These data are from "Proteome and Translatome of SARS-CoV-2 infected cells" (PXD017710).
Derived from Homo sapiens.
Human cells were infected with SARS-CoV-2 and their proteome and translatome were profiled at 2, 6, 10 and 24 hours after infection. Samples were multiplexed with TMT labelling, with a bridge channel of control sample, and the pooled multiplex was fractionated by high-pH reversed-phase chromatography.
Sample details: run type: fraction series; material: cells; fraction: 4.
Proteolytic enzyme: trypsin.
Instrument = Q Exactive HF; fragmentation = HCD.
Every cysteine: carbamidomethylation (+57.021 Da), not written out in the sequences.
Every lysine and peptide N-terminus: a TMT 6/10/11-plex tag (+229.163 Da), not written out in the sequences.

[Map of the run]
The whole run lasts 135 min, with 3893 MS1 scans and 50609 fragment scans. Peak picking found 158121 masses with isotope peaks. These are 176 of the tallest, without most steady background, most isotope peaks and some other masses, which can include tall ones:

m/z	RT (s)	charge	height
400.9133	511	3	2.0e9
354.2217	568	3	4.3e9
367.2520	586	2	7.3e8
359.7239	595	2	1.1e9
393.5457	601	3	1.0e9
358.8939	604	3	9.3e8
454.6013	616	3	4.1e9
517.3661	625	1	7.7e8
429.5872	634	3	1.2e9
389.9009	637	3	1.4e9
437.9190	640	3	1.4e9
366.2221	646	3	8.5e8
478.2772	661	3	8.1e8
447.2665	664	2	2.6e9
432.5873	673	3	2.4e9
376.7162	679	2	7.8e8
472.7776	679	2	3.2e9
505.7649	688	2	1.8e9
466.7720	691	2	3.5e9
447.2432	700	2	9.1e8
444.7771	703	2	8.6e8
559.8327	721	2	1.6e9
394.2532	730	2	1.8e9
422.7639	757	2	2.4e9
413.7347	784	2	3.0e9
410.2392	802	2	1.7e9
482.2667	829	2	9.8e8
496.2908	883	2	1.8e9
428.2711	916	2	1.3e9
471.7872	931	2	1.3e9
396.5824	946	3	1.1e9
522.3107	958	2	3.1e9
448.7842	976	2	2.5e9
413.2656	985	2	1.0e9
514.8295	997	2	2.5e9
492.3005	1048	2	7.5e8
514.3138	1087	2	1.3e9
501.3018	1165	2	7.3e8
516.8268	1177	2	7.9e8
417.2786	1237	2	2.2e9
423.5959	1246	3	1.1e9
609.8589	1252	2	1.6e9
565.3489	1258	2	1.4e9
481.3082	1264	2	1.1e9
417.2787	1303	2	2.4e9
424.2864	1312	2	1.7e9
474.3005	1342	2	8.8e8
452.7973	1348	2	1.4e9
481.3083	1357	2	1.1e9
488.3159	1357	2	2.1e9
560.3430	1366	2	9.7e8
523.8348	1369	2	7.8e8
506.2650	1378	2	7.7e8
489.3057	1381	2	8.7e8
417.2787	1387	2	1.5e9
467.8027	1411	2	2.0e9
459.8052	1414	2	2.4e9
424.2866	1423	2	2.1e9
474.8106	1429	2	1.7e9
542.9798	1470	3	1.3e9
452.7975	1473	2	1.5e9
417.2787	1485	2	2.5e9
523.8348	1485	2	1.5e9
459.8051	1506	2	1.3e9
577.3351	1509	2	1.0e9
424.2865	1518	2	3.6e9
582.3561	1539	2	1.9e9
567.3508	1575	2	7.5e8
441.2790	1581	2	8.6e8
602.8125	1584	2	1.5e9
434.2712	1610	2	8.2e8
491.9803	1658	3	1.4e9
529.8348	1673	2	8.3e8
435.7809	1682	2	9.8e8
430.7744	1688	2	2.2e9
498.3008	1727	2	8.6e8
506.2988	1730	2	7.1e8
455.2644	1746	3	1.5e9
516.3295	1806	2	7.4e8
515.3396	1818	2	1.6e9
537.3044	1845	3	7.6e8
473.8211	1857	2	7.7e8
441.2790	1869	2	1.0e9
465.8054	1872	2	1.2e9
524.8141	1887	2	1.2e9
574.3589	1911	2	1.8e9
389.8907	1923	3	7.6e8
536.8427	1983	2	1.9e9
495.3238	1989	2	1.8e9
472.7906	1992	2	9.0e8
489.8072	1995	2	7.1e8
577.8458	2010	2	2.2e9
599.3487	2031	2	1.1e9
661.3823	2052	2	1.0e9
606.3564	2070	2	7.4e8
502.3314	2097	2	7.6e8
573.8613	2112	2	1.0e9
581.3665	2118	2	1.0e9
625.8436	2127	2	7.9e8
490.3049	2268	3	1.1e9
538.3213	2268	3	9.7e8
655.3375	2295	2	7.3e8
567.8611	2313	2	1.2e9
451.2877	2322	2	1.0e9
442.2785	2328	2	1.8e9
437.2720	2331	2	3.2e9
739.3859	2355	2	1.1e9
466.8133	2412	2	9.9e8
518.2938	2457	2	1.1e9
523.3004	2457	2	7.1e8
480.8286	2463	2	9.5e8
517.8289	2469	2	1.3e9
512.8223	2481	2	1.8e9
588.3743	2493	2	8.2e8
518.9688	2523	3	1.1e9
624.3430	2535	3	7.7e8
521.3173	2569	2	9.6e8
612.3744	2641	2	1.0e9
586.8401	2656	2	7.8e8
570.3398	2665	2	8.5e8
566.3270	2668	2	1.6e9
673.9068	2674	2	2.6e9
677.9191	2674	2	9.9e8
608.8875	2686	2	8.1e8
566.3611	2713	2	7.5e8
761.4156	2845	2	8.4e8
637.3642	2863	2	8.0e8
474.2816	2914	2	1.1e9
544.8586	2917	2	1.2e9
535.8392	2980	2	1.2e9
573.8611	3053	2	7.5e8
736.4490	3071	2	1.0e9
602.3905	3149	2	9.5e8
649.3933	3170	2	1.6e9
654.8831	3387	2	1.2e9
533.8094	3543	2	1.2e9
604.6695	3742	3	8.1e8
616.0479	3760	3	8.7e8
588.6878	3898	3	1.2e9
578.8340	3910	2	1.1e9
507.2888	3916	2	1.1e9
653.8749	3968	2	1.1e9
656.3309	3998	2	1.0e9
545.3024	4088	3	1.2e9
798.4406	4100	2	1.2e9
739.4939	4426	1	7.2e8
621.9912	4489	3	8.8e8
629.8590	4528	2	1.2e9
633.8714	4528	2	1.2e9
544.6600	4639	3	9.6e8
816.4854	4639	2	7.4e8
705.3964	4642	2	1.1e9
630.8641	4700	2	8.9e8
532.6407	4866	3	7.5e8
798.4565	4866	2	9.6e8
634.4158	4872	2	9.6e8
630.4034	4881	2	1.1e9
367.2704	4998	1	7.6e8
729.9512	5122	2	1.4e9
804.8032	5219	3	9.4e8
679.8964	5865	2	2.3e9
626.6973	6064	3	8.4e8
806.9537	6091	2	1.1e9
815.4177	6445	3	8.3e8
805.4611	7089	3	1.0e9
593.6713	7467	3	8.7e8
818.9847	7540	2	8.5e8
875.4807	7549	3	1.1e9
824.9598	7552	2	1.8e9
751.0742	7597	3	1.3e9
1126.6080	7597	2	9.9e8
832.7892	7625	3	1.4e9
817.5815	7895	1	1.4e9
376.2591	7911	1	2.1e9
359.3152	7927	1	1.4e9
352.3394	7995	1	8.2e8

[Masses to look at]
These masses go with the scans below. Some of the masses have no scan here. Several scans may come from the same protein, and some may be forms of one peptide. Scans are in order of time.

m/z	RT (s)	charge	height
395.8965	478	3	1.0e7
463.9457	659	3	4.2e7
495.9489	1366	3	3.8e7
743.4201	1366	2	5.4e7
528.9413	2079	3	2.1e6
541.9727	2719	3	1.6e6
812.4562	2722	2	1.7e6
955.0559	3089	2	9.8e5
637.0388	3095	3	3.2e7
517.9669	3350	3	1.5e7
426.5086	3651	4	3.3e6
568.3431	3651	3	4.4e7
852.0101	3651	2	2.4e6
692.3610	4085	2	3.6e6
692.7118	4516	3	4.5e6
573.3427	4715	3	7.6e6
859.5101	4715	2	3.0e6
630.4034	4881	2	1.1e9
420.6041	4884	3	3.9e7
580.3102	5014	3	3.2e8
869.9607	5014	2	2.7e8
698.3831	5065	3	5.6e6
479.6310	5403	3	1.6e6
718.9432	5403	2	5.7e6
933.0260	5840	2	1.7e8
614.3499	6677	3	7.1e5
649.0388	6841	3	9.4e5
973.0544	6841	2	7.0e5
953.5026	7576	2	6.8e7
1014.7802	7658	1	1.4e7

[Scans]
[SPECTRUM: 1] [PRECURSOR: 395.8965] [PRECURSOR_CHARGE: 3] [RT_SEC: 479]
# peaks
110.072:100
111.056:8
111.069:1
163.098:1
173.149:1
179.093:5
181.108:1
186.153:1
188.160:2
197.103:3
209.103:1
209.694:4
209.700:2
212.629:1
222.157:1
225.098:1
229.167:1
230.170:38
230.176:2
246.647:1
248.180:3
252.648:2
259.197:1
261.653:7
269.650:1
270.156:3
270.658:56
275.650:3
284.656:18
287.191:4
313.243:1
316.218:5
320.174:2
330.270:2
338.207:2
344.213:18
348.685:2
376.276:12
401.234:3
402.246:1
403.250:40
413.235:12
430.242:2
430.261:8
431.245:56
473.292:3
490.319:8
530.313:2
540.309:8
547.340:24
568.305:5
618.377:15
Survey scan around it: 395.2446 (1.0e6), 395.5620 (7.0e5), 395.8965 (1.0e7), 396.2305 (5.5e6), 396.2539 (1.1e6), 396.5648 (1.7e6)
Top candidate: GGSHAGNK, confident
Source protein: Alpha-enolase (ENO1, P06733) (or a close relative)
Ion assignments:
ion	m/z
imm H	110.072
HA-CO internal	181.108
SH-CO internal	197.103
HA internal	209.103
SH internal	225.098
cleaved tag	230.170
a1	259.197
b4-H2O²⁺	275.650
b4²⁺	284.656
b1	287.191
a2	316.218
b5²⁺	320.174
b2	344.213
b6²⁺	348.685
y1	376.276
a3	403.250
b3-H2O	413.235
b3	431.245
y2-NH3	473.292
y2	490.319
y3-NH3	530.313
a4	540.309
y3	547.340
b4	568.305
y4	618.377

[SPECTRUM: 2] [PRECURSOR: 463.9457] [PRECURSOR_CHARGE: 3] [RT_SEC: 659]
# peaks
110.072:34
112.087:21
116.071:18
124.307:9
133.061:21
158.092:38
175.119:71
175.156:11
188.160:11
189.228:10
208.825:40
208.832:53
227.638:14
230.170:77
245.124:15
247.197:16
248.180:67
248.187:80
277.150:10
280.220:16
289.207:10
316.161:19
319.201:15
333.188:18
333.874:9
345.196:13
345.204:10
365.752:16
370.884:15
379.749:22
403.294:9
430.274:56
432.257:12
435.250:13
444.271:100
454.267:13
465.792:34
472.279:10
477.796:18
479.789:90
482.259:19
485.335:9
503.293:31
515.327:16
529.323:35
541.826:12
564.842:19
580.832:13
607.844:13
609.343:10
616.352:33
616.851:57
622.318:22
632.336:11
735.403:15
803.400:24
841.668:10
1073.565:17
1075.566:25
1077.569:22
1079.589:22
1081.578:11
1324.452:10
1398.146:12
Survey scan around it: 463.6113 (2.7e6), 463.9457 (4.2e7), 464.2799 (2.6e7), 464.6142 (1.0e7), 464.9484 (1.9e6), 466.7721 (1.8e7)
Top candidate: KGNEAVASR, confident
Source protein: Golgi membrane protein 1 (GOLM1, Q8NBJ4)
Ion assignments:
ion	m/z
imm R-NH3	112.087
y1-NH3	158.092
y1	175.119
cleaved tag	230.170
y2-NH3	245.124
y3-NH3	316.161
y3	333.188
b3²⁺	379.749
y4	432.257
b4²⁺	444.271
b5²⁺	479.789
y5	503.293
b6²⁺	529.323
b7²⁺	564.842
y6	632.336
y8	803.400

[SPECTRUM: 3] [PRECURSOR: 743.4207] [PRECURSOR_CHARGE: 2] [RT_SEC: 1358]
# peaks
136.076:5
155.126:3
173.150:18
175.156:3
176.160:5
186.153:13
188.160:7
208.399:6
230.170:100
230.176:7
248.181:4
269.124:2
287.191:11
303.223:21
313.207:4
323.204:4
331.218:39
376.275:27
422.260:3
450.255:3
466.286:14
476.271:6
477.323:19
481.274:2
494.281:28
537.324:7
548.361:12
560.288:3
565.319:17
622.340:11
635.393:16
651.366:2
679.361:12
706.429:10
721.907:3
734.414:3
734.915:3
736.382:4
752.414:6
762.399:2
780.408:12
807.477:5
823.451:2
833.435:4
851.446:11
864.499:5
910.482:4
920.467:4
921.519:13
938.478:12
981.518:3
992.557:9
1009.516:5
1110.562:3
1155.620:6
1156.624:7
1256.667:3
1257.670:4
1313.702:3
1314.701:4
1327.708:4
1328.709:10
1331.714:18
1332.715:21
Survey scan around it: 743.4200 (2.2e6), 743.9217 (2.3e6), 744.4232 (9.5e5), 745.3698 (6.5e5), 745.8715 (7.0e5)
Top candidate: TYAGGTASATK, confident
Source protein: Isoform 5 of Calpastatin (CAST, P20810-5)
Ion assignments:
ion	m/z
imm Y	136.076
cleaved tag	230.170
a1	303.223
b1	331.218
y1	376.275
a2	466.286
b2-H2O	476.271
y2	477.323
b2	494.281
a3	537.324
y3	548.361
b3	565.319
b4	622.340
y4	635.393
a5	651.366
b5	679.361
y5	706.429
prec-H2O²⁺	734.414
prec-H2O²⁺ 13C	734.915
a6	752.414
b6-H2O	762.399
b6	780.408
y6	807.477
a7	823.451
b7-H2O	833.435
b7	851.446
y7	864.499
a8	910.482
b8-H2O	920.467
y8	921.519
b8	938.478
a9	981.518
y9	992.557
b9	1009.516
b10	1110.562
y10	1155.620
y10 13C	1156.624

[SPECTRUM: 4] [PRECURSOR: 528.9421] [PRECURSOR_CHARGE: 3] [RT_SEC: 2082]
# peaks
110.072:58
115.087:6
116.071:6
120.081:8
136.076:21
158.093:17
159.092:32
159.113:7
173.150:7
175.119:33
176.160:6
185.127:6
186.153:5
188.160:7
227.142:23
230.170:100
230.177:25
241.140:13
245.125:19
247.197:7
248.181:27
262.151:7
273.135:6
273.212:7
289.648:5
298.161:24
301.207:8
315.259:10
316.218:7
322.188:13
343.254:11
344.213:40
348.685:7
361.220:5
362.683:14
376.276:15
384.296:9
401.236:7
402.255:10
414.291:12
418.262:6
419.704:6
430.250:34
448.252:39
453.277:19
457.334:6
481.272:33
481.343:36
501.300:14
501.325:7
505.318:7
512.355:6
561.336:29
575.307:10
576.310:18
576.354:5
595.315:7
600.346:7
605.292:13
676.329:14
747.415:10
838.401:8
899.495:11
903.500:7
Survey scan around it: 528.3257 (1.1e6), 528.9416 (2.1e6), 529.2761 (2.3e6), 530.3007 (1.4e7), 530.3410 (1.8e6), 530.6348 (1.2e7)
Top candidate: NHNENWLSVSR, confident
Source protein: Rho GTPase-activating protein 35 (ARHGAP35, Q9NRY4)
Ion assignments:
ion	m/z
imm H	110.072
y1-NH3	158.093
imm W	159.092
y1	175.119
cleaved tag	230.170
b2²⁺	241.140
y2-NH3	245.125
y2	262.151
b3-NH3²⁺	289.648
b3²⁺	298.161
a1	316.218
b1	344.213
y3	361.220
b4²⁺	362.683
b5²⁺	419.704
y4	448.252
a2	453.277
b2	481.272
y5	561.336
b3	595.315
y6	747.415
b5	838.401

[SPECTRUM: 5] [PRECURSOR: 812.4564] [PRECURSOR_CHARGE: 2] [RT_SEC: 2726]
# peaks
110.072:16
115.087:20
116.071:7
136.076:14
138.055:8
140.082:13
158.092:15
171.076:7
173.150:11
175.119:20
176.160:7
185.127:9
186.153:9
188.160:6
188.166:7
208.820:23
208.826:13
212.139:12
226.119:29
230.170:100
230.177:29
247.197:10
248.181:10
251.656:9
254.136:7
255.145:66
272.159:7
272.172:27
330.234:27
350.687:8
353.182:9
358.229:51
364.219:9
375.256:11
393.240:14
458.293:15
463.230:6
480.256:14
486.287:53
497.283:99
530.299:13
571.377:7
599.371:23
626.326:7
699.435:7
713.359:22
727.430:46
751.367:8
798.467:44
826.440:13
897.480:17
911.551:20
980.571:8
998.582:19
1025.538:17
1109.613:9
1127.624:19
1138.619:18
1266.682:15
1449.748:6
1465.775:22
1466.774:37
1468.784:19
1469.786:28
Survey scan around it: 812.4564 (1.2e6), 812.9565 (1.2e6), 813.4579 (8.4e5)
Top candidate: QQLQALSEPQPR, confident
Source protein: Golgi membrane protein 1 (GOLM1, Q8NBJ4)
Ion assignments:
ion	m/z
y1-NH3	158.092
y1	175.119
AL internal	185.127
PQ internal	226.119
cleaved tag	230.170
y2-NH3	255.145
ALS internal	272.159
y2	272.172
a1	330.234
b1	358.229
a2	458.293
y4-NH3	480.256
b2	486.287
y4	497.283
a3	571.377
b3	599.371
y5	626.326
a4	699.435
y6	713.359
b4	727.430
b5	798.467
y7	826.440
y8	897.480
b6	911.551
b7-H2O	980.571
b7	998.582
y9	1025.538
b8-H2O	1109.613
b8	1127.624
y10	1138.619
y11	1266.682

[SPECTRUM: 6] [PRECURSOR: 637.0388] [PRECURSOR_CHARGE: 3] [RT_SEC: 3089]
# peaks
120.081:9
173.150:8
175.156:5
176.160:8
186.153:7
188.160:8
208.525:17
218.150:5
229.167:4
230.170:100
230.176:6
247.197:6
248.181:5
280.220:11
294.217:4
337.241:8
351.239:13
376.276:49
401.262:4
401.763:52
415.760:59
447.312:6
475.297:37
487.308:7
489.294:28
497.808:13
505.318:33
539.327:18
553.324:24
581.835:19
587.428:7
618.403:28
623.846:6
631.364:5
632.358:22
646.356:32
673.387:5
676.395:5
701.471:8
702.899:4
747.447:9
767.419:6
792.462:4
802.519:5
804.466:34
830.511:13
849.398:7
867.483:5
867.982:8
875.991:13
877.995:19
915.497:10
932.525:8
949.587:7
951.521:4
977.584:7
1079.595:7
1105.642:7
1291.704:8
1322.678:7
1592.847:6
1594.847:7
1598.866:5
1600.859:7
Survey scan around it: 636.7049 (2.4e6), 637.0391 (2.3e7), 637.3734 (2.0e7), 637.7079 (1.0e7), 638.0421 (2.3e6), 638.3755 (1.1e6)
Top candidate: KNEFQGELEK, confident
Source protein: Golgi membrane protein 1 (GOLM1, Q8NBJ4)
Ion assignments:
ion	m/z
imm F	120.081
cleaved tag	230.170
b1²⁺	294.217
b2²⁺	351.239
y1	376.276
b3²⁺	415.760
y2-H2O	487.308
b4²⁺	489.294
y2	505.318
b5²⁺	553.324
b6²⁺	581.835
b1	587.428
y3	618.403
prec-NH3³⁺	631.364
b7²⁺	646.356
b2	701.471
b8²⁺	702.899
y4	747.447
b9²⁺	767.419
a3	802.519
y5	804.466
b3	830.511
y6-NH3	915.497
y6	932.525
a4	949.587
b4	977.584
y7	1079.595
b5	1105.642
b7	1291.704
y9	1322.678

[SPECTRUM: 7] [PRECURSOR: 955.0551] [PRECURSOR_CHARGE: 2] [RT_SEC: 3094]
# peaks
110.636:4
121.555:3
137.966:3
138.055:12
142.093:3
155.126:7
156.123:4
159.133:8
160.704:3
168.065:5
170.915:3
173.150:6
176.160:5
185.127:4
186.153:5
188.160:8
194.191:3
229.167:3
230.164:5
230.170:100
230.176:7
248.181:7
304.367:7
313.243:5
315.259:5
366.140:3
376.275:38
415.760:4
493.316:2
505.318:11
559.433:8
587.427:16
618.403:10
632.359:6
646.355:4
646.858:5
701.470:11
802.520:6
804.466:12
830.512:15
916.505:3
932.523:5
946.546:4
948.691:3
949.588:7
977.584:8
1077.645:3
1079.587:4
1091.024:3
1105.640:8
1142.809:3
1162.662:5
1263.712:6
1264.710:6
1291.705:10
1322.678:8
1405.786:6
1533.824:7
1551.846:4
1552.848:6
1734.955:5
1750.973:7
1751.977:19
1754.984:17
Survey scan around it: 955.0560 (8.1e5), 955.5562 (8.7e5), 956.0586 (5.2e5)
Same neutral mass as scan 6, at another charge and at about the same time. Recurring here: that scan's b7²⁺, y1, y2, y3, y5, y6, y7 and y9.
Top candidate: KNEFQGELEK, confident
Source protein: Golgi membrane protein 1 (GOLM1, Q8NBJ4)
Ion assignments:
ion	m/z
cleaved tag	230.170
y1	376.275
y2	505.318
a1	559.433
b1	587.427
y3	618.403
b7²⁺	646.355
b7²⁺ 13C	646.858
b2	701.470
a3	802.520
y5	804.466
b3	830.512
y6	932.523
prec-NH3²⁺	946.546
a4	949.588
b4	977.584
a5	1077.645
y7	1079.587
b5	1105.640
b6	1162.662
a7	1263.712
a7 13C	1264.710
b7	1291.705
y9	1322.678
b9	1533.824

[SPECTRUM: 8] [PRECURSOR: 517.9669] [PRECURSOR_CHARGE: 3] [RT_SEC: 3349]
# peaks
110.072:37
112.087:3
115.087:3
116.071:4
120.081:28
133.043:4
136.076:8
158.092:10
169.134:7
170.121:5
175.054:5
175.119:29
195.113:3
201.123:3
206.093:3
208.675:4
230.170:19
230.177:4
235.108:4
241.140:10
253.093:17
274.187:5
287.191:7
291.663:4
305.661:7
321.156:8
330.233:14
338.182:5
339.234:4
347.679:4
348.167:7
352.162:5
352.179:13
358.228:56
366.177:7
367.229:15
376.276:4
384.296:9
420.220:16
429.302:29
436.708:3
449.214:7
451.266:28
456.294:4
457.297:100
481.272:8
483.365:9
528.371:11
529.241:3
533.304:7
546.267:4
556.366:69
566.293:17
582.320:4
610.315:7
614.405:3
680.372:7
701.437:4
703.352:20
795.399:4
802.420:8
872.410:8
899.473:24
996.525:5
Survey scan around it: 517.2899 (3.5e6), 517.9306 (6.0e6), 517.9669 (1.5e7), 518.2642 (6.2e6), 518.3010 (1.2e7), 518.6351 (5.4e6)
Top candidate: GAVVPPVHDIYR, confident
Source protein: Cleavage stimulation factor subunit 3 (CSTF3, Q12996)
Ion assignments:
ion	m/z
imm H	110.072
imm R-NH3	112.087
imm Y	136.076
y1-NH3	158.092
y1	175.119
PP internal	195.113
cleaved tag	230.170
HD internal	253.093
b1	287.191
y2-NH3	321.156
a2	330.233
y2	338.182
VHD internal	352.162
y5²⁺	352.179
b2	358.228
HDI internal	366.177
a3	429.302
PVHD internal	449.214
y3	451.266
b3	457.297
a4	528.371
HDIY internal	529.241
PPVHD internal	546.267
b4	556.366
y4	566.293
y5	703.352
y6	802.420
y7	899.473
y8	996.525
Probably co-isolated: HNEFDFISGTR/3 at m/z 517.93, with y4 420.220, b2 481.272, y5 533.304, b3 610.315, y6 680.372, y7 795.399, b5 872.410

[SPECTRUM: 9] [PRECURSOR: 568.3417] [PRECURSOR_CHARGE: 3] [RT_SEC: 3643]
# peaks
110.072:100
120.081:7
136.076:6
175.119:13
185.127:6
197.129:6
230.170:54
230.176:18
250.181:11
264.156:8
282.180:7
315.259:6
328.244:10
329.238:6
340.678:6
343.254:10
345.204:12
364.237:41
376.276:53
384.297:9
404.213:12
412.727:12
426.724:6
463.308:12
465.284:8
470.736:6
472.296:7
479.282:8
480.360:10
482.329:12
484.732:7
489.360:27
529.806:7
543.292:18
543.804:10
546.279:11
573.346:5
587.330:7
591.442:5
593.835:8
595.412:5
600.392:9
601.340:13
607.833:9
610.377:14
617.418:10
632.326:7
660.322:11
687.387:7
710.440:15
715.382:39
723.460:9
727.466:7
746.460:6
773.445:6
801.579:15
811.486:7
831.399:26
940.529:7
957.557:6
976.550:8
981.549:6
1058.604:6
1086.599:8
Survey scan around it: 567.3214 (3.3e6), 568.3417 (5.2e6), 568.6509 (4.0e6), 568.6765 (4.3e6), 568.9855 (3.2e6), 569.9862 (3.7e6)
Top candidate: IRLDTEEQLK, confident
Source protein: Polyribonucleotide nucleotidyltransferase 1, mitochondrial (PNPT1, Q8TCS8)
Ion assignments:
ion	m/z
cleaved tag	230.170
b2²⁺	250.181
a1	315.259
b1	343.254
b4²⁺	364.237
y1	376.276
b6²⁺	479.282
b2-NH3	482.329
y2	489.360
b7²⁺	543.804
y8-H2O²⁺	593.835
b3-NH3	595.412
y3-NH3	600.392
b8²⁺	607.833
y3	617.418
b4-NH3	710.440
b4	727.466
y4	746.460
b5-NH3	811.486
b6-NH3	940.529
b6	957.557
y6	976.550
a7	1058.604
b7	1086.599

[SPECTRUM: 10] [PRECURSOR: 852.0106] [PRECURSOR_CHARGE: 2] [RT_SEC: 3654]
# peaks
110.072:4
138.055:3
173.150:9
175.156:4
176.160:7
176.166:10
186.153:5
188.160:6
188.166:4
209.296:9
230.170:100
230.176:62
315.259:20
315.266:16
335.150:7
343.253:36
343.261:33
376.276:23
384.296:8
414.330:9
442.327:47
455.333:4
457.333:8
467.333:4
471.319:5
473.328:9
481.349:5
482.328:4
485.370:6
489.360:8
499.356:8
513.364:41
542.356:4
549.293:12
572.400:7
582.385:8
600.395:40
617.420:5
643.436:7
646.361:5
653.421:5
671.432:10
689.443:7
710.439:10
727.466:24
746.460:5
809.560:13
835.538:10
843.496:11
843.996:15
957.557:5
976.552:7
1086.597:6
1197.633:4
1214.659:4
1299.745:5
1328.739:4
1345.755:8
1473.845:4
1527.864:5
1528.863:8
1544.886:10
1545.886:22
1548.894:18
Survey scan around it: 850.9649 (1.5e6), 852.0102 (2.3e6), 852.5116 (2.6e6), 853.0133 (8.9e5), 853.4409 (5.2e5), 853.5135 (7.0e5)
The same neutral mass as scan 9, at another charge and at about the same time. Shared peaks include scan 9's b4, b6, b7, y1, y2, y3, y4 and y6.
Top candidate: IRLDTEEQLK, confident
Source protein: Polyribonucleotide nucleotidyltransferase 1, mitochondrial (PNPT1, Q8TCS8)
Ion assignments:
ion	m/z
cleaved tag	230.170
a1	315.259
b1	343.253
y1	376.276
b2-H2O	481.349
b2-NH3	482.328
y2	489.360
b2	499.356
y3-NH3	600.395
y3	617.420
b4-NH3	710.439
b4	727.466
y4	746.460
prec-NH3²⁺	843.496
prec-NH3²⁺ 13C	843.996
b6	957.557
y6	976.552
b7	1086.597
b8-NH3	1197.633
b8	1214.659

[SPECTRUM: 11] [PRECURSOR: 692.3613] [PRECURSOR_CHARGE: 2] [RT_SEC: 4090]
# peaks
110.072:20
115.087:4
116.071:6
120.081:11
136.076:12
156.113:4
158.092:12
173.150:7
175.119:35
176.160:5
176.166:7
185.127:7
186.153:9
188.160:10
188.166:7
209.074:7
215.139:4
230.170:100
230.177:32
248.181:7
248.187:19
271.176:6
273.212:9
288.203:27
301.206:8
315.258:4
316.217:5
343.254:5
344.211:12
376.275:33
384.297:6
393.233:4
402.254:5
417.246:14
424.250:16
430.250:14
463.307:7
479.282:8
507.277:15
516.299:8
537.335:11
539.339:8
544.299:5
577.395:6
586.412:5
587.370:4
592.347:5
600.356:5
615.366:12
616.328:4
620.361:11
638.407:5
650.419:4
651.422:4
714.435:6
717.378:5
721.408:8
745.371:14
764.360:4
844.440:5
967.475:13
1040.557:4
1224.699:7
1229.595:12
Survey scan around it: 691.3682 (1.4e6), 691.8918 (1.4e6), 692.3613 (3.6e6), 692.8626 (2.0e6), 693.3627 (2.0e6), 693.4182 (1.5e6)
Top candidate: NYITMDELR, confident
Source protein: Alpha-actinin-1 (ACTN1, P12814)
Ion assignments:
ion	m/z
imm Y	136.076
y1-NH3	158.092
y1	175.119
cleaved tag	230.170
y2-NH3	271.176
y2	288.203
a1	316.217
b1	344.211
y3	417.246
a2	479.282
b2	507.277
b3	620.361
b4	721.408
y6	764.360
b6	967.475

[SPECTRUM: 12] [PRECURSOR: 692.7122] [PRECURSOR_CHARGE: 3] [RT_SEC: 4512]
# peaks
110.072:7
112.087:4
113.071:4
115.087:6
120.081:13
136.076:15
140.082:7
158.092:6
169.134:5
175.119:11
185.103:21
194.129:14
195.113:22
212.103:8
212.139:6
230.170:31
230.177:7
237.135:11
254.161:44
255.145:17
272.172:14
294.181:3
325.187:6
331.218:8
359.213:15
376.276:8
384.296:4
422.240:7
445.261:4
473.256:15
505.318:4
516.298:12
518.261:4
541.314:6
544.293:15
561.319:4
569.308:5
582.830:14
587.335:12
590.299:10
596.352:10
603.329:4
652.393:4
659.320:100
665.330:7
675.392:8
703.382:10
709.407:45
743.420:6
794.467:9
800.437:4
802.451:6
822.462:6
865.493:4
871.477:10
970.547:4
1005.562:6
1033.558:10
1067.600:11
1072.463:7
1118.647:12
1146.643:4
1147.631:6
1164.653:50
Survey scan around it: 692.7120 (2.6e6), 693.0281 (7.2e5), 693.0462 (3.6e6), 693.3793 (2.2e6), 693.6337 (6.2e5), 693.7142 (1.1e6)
Top candidate: ENADPRPPVQFPNLPR, confident
Source protein: Protein DDI1 homolog 2 (DDI2, Q5TDH0)
Ion assignments:
ion	m/z
imm R-NH3	112.087
imm F	120.081
y1-NH3	158.092
y1	175.119
PP internal	195.113
PN internal	212.103
cleaved tag	230.170
y2-H2O	254.161
y2-NH3	255.145
y2	272.172
PPV internal	294.181
PVQ internal	325.187
a1	331.218
b1	359.213
PPVQ internal	422.240
a2	445.261
b2	473.256
a3	516.298
b3	544.293
PPVQF internal	569.308
y10²⁺	582.830
y5	596.352
b9²⁺	603.329
b4	659.320
PRPPVQ internal	675.392
y12²⁺	709.407
y6	743.420
y7	871.477
y8	970.547
y9	1067.600
y10-NH3	1147.631
y10	1164.653

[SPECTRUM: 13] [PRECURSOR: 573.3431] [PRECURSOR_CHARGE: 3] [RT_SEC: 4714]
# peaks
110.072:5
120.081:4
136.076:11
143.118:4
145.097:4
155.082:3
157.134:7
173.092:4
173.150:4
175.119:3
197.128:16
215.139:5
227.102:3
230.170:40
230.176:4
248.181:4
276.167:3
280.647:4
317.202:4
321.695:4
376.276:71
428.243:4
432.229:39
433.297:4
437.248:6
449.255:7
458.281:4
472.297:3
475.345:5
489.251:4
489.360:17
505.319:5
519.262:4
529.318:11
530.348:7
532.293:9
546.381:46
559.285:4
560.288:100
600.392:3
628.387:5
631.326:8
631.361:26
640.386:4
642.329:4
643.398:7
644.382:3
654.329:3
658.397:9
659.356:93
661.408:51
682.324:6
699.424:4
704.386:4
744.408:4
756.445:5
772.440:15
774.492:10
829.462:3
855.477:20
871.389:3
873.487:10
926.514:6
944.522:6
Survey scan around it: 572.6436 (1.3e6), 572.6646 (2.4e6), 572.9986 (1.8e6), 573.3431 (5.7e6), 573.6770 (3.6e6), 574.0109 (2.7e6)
Top candidate: SDQVITAIN[+0.9840]GIK, confident
Source protein: Polyribonucleotide nucleotidyltransferase 1, mitochondrial (PNPT1, Q8TCS8)
Ion assignments:
ion	m/z
TA-CO internal	145.097
TA-H2O internal	155.082
TA internal	173.092
IT-H2O internal	197.128
IT internal	215.139
cleaved tag	230.170
b1	317.202
y1	376.276
b2	432.229
y2	489.360
a3	532.293
y3	546.381
b3	560.288
a4	631.361
b4-NH3	642.329
y4-H2O	643.398
y4-NH3	644.382
b4	659.356
y4	661.408
b5	772.440
y5	774.492
b6-H2O	855.477
b6	873.487
b7-H2O	926.514
b7	944.522

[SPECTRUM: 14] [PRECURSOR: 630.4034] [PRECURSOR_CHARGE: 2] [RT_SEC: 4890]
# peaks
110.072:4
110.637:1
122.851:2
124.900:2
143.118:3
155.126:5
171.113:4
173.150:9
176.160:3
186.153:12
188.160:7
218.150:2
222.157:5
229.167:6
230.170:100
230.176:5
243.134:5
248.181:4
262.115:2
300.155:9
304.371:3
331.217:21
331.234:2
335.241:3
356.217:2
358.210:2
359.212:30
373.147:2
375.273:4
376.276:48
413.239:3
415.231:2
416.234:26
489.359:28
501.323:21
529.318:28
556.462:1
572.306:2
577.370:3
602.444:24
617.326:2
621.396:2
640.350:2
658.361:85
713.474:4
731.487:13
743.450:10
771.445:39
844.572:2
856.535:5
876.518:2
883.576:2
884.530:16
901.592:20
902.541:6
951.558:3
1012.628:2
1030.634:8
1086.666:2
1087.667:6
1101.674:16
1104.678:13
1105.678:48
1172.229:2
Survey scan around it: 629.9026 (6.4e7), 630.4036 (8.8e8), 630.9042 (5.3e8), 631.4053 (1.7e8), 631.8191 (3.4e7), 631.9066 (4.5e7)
Top candidate: EGLELLK, fairly confident
Source protein: Alpha-enolase (ENO1, P06733) (or a close relative)
Ion assignments:
ion	m/z
GL-CO internal	143.118
GL internal	171.113
cleaved tag	230.170
LE internal	243.134
GLE internal	300.155
a1	331.217
LEL internal	356.217
b1	359.212
y1	376.276
GLEL internal	413.239
b2	416.234
y2	489.359
a3	501.323
b3	529.318
y3	602.444
prec-H2O²⁺	621.396
b4-H2O	640.350
b4	658.361
y4-H2O	713.474
y4	731.487
a5	743.450
b5	771.445
y5	844.572
a6	856.535
y6-H2O	883.576
b6	884.530
y6	901.592

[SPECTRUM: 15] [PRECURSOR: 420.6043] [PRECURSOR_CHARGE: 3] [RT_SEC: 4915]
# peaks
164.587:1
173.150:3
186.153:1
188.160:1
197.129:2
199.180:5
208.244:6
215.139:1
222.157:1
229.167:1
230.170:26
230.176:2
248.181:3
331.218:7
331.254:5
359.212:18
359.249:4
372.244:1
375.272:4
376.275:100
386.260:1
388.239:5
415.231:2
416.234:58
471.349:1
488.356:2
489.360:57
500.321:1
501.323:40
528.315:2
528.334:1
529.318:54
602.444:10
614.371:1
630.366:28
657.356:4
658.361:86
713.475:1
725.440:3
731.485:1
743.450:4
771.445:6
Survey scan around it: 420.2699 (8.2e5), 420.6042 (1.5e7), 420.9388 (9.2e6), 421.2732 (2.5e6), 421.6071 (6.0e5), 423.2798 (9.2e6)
The same neutral mass as scan 14, in a different charge state and at about the same time. The peaks in common include that scan's b2, b3, b4, b5, y1, y2, y3 and y4.
Top candidate: EGLELLK, fairly confident
Source protein: Alpha-enolase (ENO1, P06733) (or a close relative)
Ion assignments:
ion	m/z
cleaved tag	230.170
a1	331.218
b1	359.212
y1-NH3	359.249
y1	376.275
a2	388.239
b2	416.234
y2-H2O	471.349
y2	489.360
a3	501.323
b3	529.318
y3	602.444
a4	630.366
b4	658.361
y4-H2O	713.475
y4	731.485
a5	743.450
b5	771.445

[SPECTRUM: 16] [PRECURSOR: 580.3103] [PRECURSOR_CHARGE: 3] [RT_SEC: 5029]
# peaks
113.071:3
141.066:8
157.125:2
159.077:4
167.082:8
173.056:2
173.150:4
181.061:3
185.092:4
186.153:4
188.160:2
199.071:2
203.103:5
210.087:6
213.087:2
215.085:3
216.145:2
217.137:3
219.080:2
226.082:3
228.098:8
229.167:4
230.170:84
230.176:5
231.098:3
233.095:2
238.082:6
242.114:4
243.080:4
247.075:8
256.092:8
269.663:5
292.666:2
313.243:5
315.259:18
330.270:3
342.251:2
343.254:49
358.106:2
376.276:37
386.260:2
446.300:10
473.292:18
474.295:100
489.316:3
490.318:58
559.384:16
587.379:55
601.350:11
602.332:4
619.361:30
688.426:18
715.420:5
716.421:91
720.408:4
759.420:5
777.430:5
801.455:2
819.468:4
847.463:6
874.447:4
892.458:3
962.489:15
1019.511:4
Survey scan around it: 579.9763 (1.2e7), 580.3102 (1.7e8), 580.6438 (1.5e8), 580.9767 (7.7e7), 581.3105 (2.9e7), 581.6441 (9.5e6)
Top candidate: LMIEMDGTENK, confident
Source protein: Alpha-enolase (ENO1, P06733)
Ion assignments:
ion	m/z
GT-H2O internal	141.066
GT internal	159.077
DG internal	173.056
TE-CO internal	203.103
TE-H2O internal	213.087
MD-CO internal	219.080
cleaved tag	230.170
TE internal	231.098
MD internal	247.075
a1	315.259
b1	343.254
y1	376.276
a2	446.300
y2-NH3	473.292
b2	474.295
y2	490.318
a3	559.384
b3	587.379
y3-H2O	601.350
y3-NH3	602.332
y3	619.361
a4	688.426
b4	716.421
y4	720.408
y5-H2O	759.420
y5	777.430
a5	819.468
b5	847.463
y6-H2O	874.447
y6	892.458
b6	962.489
b7	1019.511

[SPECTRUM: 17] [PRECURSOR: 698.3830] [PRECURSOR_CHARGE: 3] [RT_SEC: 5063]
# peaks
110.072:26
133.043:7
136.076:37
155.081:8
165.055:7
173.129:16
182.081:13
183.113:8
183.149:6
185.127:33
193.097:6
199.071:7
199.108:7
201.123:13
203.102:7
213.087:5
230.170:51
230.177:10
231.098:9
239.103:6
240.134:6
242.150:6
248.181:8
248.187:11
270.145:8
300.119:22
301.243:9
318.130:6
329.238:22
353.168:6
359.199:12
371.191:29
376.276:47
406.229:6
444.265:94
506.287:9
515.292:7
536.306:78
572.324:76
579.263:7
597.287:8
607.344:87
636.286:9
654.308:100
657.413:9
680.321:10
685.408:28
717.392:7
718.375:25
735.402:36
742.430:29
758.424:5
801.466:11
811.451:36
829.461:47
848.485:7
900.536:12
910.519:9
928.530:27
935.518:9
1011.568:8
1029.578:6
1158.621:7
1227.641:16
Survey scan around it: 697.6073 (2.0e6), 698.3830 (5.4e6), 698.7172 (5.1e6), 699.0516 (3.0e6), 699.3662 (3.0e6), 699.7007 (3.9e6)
Top candidate: VN[+0.9840]QIGSVTESLQACK, leaning; or VN[+0.9840]QIGSVTESIQACK, doubtful
Source protein: Alpha-enolase (ENO1, P06733) (or a close relative)
Ion assignments, taking the likeliest candidate:
ion	m/z
imm C(cam)	133.043
VT-CO internal	173.129
VT-H2O internal	183.113
VT internal	201.123
TE-CO internal	203.102
TE-H2O internal	213.087
cleaved tag	230.170
TE internal	231.098
QI internal	242.150
TES-H2O internal	300.119
a1	301.243
TES internal	318.130
b1	329.238
y1	376.276
b2	444.265
y2	536.306
b3	572.324
y3	607.344
a4	657.413
b4	685.408
y4-H2O	717.392
y4-NH3	718.375
y4	735.402
b5	742.430
a6	801.466
b6-H2O	811.451
b6	829.461
y5	848.485
a7	900.536
b7-H2O	910.519
b7	928.530
y6	935.518
b8-H2O	1011.568
b8	1029.578
b9	1158.621
b10-H2O	1227.641

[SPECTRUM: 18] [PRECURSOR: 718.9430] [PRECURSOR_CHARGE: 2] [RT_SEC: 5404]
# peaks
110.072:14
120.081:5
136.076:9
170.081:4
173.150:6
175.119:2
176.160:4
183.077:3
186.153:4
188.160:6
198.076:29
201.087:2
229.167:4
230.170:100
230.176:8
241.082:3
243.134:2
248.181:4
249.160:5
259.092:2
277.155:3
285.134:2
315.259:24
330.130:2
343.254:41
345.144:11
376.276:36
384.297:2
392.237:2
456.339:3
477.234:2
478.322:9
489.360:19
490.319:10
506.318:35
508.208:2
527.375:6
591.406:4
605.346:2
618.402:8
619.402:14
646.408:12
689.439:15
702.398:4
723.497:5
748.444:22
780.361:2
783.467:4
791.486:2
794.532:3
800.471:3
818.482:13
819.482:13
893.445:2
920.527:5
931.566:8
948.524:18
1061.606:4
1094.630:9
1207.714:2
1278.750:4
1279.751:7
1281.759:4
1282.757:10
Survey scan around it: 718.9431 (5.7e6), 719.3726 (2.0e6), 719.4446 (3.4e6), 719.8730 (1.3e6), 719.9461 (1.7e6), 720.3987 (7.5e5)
Top candidate: LYIEAEIK, confident
Source protein: Cleavage stimulation factor subunit 3 (CSTF3, Q12996)
Ion assignments:
ion	m/z
imm Y	136.076
EA-H2O internal	183.077
EA internal	201.087
cleaved tag	230.170
IE internal	243.134
YI-CO internal	249.160
YI internal	277.155
a1	315.259
EAE internal	330.130
b1	343.254
y1	376.276
YIEA internal	477.234
a2	478.322
y2	489.360
b2	506.318
a3	591.406
y3	618.402
b3	619.402
y4	689.439
b4	748.444
a5	791.486
y5-H2O	800.471
y5	818.482
b5	819.482
a6	920.527
y6	931.566
b6	948.524
b7	1061.606
y7	1094.630

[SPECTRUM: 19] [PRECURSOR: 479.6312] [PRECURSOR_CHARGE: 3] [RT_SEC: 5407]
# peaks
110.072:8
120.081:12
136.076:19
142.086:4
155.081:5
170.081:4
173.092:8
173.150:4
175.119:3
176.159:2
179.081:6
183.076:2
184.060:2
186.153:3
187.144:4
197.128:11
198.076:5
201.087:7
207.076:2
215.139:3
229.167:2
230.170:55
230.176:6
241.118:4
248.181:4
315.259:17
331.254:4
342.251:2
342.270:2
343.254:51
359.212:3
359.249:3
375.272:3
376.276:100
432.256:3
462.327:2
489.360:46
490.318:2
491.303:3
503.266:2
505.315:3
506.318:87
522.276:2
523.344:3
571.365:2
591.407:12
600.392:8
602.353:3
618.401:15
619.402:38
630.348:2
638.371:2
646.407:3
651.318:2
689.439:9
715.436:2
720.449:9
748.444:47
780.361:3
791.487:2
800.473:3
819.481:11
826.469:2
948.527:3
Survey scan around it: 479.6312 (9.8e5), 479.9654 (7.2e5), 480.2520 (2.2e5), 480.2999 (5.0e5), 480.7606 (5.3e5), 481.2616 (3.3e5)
The same neutral mass as scan 18, in a different charge state and at about the same time. The peaks in common include scan 18's b3, b4, b5, b6, y1, y2, y3 and y4.
Top candidate: LYIEAEIK, confident
Source protein: Cleavage stimulation factor subunit 3 (CSTF3, Q12996)
Ion assignments:
ion	m/z
imm Y	136.076
EA-CO internal	173.092
EA-H2O internal	183.076
EA internal	201.087
cleaved tag	230.170
a1	315.259
b1	343.254
y1-NH3	359.249
y1	376.276
y2	489.360
b2	506.318
a3	591.407
y3-H2O	600.392
y3	618.401
b3	619.402
y4	689.439
a4	720.449
b4	748.444
a5	791.487
y5-H2O	800.473
b5	819.481
b6	948.527

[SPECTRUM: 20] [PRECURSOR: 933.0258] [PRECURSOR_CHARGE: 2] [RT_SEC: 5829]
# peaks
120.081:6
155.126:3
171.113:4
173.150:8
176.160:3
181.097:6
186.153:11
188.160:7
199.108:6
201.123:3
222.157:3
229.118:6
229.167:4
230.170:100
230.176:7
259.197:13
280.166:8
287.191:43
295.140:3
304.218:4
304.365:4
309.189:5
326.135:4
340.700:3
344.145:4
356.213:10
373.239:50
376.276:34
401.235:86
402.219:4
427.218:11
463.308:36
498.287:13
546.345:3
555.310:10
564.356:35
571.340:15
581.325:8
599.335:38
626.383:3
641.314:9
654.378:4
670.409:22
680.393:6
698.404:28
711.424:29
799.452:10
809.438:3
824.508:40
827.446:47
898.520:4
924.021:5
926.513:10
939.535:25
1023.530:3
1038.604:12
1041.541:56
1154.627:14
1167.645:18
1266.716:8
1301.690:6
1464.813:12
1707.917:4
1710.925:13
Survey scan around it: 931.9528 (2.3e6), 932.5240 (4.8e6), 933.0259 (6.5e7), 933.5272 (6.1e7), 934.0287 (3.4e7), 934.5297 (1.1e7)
Top candidate: GNPTVEVDLFTSK, confident
Source protein: Alpha-enolase (ENO1, P06733)
Ion assignments:
ion	m/z
imm F	120.081
PT-CO internal	171.113
PT-H2O internal	181.097
PT internal	199.108
TV internal	201.123
VE internal	229.118
cleaved tag	230.170
a1	259.197
b1	287.191
EVD-H2O internal	326.135
EVD internal	344.145
a2	373.239
y1	376.276
b2	401.235
PTVE internal	427.218
y2	463.308
b3	498.287
y3-H2O	546.345
y3	564.356
a4	571.340
b4-H2O	581.325
b4	599.335
PTVEVD internal	641.314
a5	670.409
b5-H2O	680.393
b5	698.404
y4	711.424
a6	799.452
b6-H2O	809.438
y5	824.508
b6	827.446
a7	898.520
prec-H2O²⁺	924.021
b7	926.513
y6	939.535
b8-H2O	1023.530
y7	1038.604
b8	1041.541
b9	1154.627
y8	1167.645
y9	1266.716
b10	1301.690
y11	1464.813

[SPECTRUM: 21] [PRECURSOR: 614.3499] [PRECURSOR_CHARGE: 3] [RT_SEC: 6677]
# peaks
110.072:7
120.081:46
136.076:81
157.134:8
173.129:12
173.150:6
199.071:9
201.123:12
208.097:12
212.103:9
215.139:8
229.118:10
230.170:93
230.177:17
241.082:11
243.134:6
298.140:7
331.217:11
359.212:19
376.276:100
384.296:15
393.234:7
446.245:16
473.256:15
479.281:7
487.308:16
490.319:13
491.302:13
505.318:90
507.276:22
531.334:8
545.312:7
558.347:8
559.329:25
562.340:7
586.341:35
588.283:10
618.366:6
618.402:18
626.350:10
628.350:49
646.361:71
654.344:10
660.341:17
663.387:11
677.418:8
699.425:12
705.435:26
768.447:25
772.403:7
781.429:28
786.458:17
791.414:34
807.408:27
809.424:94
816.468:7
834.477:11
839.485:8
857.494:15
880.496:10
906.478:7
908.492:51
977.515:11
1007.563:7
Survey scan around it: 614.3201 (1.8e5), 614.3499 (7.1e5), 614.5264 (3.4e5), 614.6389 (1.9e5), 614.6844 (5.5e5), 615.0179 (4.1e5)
Top candidate: ESLSYVVESIEK, confident
Source protein: Rho GTPase-activating protein 35 (ARHGAP35, Q9NRY4)
Ion assignments:
ion	m/z
imm Y	136.076
SL-CO internal	173.129
SL internal	201.123
IE-CO internal	215.139
VE internal	229.118
cleaved tag	230.170
IE internal	243.134
a1	331.217
b1	359.212
y1	376.276
b2	446.245
y2-H2O	487.308
y2	505.318
a3	531.334
b3	559.329
a4	618.366
y3	618.402
b4-H2O	628.350
b4	646.361
y4	705.435
a5	781.429
b5-H2O	791.414
b5	809.424
y5-H2O	816.468
y5	834.477
a6	880.496
b6	908.492
b7	1007.563

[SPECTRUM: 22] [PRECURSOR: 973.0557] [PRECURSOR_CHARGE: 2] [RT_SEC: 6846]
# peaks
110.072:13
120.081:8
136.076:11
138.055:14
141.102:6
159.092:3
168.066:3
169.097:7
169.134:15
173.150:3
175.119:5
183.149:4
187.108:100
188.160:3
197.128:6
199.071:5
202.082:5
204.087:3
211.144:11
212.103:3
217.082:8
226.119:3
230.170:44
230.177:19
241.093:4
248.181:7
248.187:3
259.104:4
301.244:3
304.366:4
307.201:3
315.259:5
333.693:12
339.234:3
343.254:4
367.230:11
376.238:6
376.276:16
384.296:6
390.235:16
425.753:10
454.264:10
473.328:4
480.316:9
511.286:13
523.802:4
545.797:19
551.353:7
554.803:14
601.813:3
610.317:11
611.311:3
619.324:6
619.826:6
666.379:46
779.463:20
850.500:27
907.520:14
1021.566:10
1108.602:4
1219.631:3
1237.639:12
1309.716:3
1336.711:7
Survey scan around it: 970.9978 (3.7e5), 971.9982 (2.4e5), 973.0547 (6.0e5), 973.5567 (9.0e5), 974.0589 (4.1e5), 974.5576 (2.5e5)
Top candidate: HIADLAGNSEVILPVPA, confident
Source protein: Alpha-enolase (ENO1, P06733)
Ion assignments:
ion	m/z
imm H	110.072
y2-H2O	169.097
PV-CO internal	169.134
LP-CO internal	183.149
y2	187.108
PV internal	197.128
SE-H2O internal	199.071
NS internal	202.082
LP internal	211.144
SE internal	217.082
cleaved tag	230.170
GNS-H2O internal	241.093
GNS internal	259.104
a1	339.234
b1	367.230
b2	480.316
b8²⁺	511.286
b9-H2O²⁺	545.797
b3	551.353
b9²⁺	554.803
b10-H2O²⁺	610.317
b10²⁺	619.324
b10²⁺ 13C	619.826
b4	666.379
b5	779.463
b6	850.500
b7	907.520
b8	1021.566
b9	1108.602
b10-H2O	1219.631
b10	1237.639
b11	1336.711

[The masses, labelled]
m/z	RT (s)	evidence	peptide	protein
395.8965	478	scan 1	GGSHAGNK	ENO1 (or a close relative)
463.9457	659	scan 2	KGNEAVASR	GOLM1
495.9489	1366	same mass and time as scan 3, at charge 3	TYAGGTASATK	CAST
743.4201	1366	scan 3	TYAGGTASATK	CAST
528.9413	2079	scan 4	NHNENWLSVSR	ARHGAP35
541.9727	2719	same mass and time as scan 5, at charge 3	QQLQALSEPQPR	GOLM1
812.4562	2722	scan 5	QQLQALSEPQPR	GOLM1
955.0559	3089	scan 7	KNEFQGELEK	GOLM1
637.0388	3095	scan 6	KNEFQGELEK	GOLM1
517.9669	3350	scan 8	GAVVPPVHDIYR	CSTF3
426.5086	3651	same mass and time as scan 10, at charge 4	IRLDTEEQLK	PNPT1
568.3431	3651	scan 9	IRLDTEEQLK	PNPT1
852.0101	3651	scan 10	IRLDTEEQLK	PNPT1
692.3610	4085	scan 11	NYITMDELR	ACTN1
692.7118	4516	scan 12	ENADPRPPVQFPNLPR	DDI2
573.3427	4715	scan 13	SDQVITAIN[+0.9840]GIK	PNPT1
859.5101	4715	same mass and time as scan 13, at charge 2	SDQVITAIN[+0.9840]GIK	PNPT1
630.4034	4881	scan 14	EGLELLK	ENO1 (or a close relative)
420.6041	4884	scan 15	EGLELLK	ENO1 (or a close relative)
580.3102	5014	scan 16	LMIEMDGTENK	ENO1
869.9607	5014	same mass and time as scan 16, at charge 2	LMIEMDGTENK	ENO1
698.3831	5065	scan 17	VN[+0.9840]QIGSVTESLQACK (I or L uncertain)	ENO1 (or a close relative)
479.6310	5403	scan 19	LYIEAEIK	CSTF3
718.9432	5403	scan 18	LYIEAEIK	CSTF3
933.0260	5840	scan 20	GNPTVEVDLFTSK	ENO1
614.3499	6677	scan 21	ESLSYVVESIEK	ARHGAP35
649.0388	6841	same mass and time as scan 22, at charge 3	HIADLAGNSEVILPVPA	ENO1
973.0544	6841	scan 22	HIADLAGNSEVILPVPA	ENO1
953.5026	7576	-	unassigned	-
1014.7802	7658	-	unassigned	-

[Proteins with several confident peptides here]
- Scans 1, 14, 15, 16, 17, 20 and 22: 6 peptides of Alpha-enolase (ENO1, P06733). These scans cover residues 16-28, 93-103, 133-149, 155-162, 222-228 and 344-358 of its 434 residues. 3 of the peptides could also come from a close relative.
- Scans 2, 5, 6 and 7: 3 peptides of Golgi membrane protein 1 (GOLM1, Q8NBJ4). These scans cover residues 67-76, 180-188 and 198-209 of its 401 residues.
- Scans 4 and 21: 2 peptides of Rho GTPase-activating protein 35 (ARHGAP35, Q9NRY4). These scans cover residues 287-297 and 669-680 of its 1499 residues.
- Scans 8, 18 and 19: 2 peptides of Cleavage stimulation factor subunit 3 (CSTF3, Q12996). These scans cover residues 70-77 and 698-709 of its 717 residues.
- Scans 9, 10 and 13: 2 peptides of Polyribonucleotide nucleotidyltransferase 1, mitochondrial (PNPT1, Q8TCS8). These scans cover residues 316-325 and 408-419 of its 783 residues.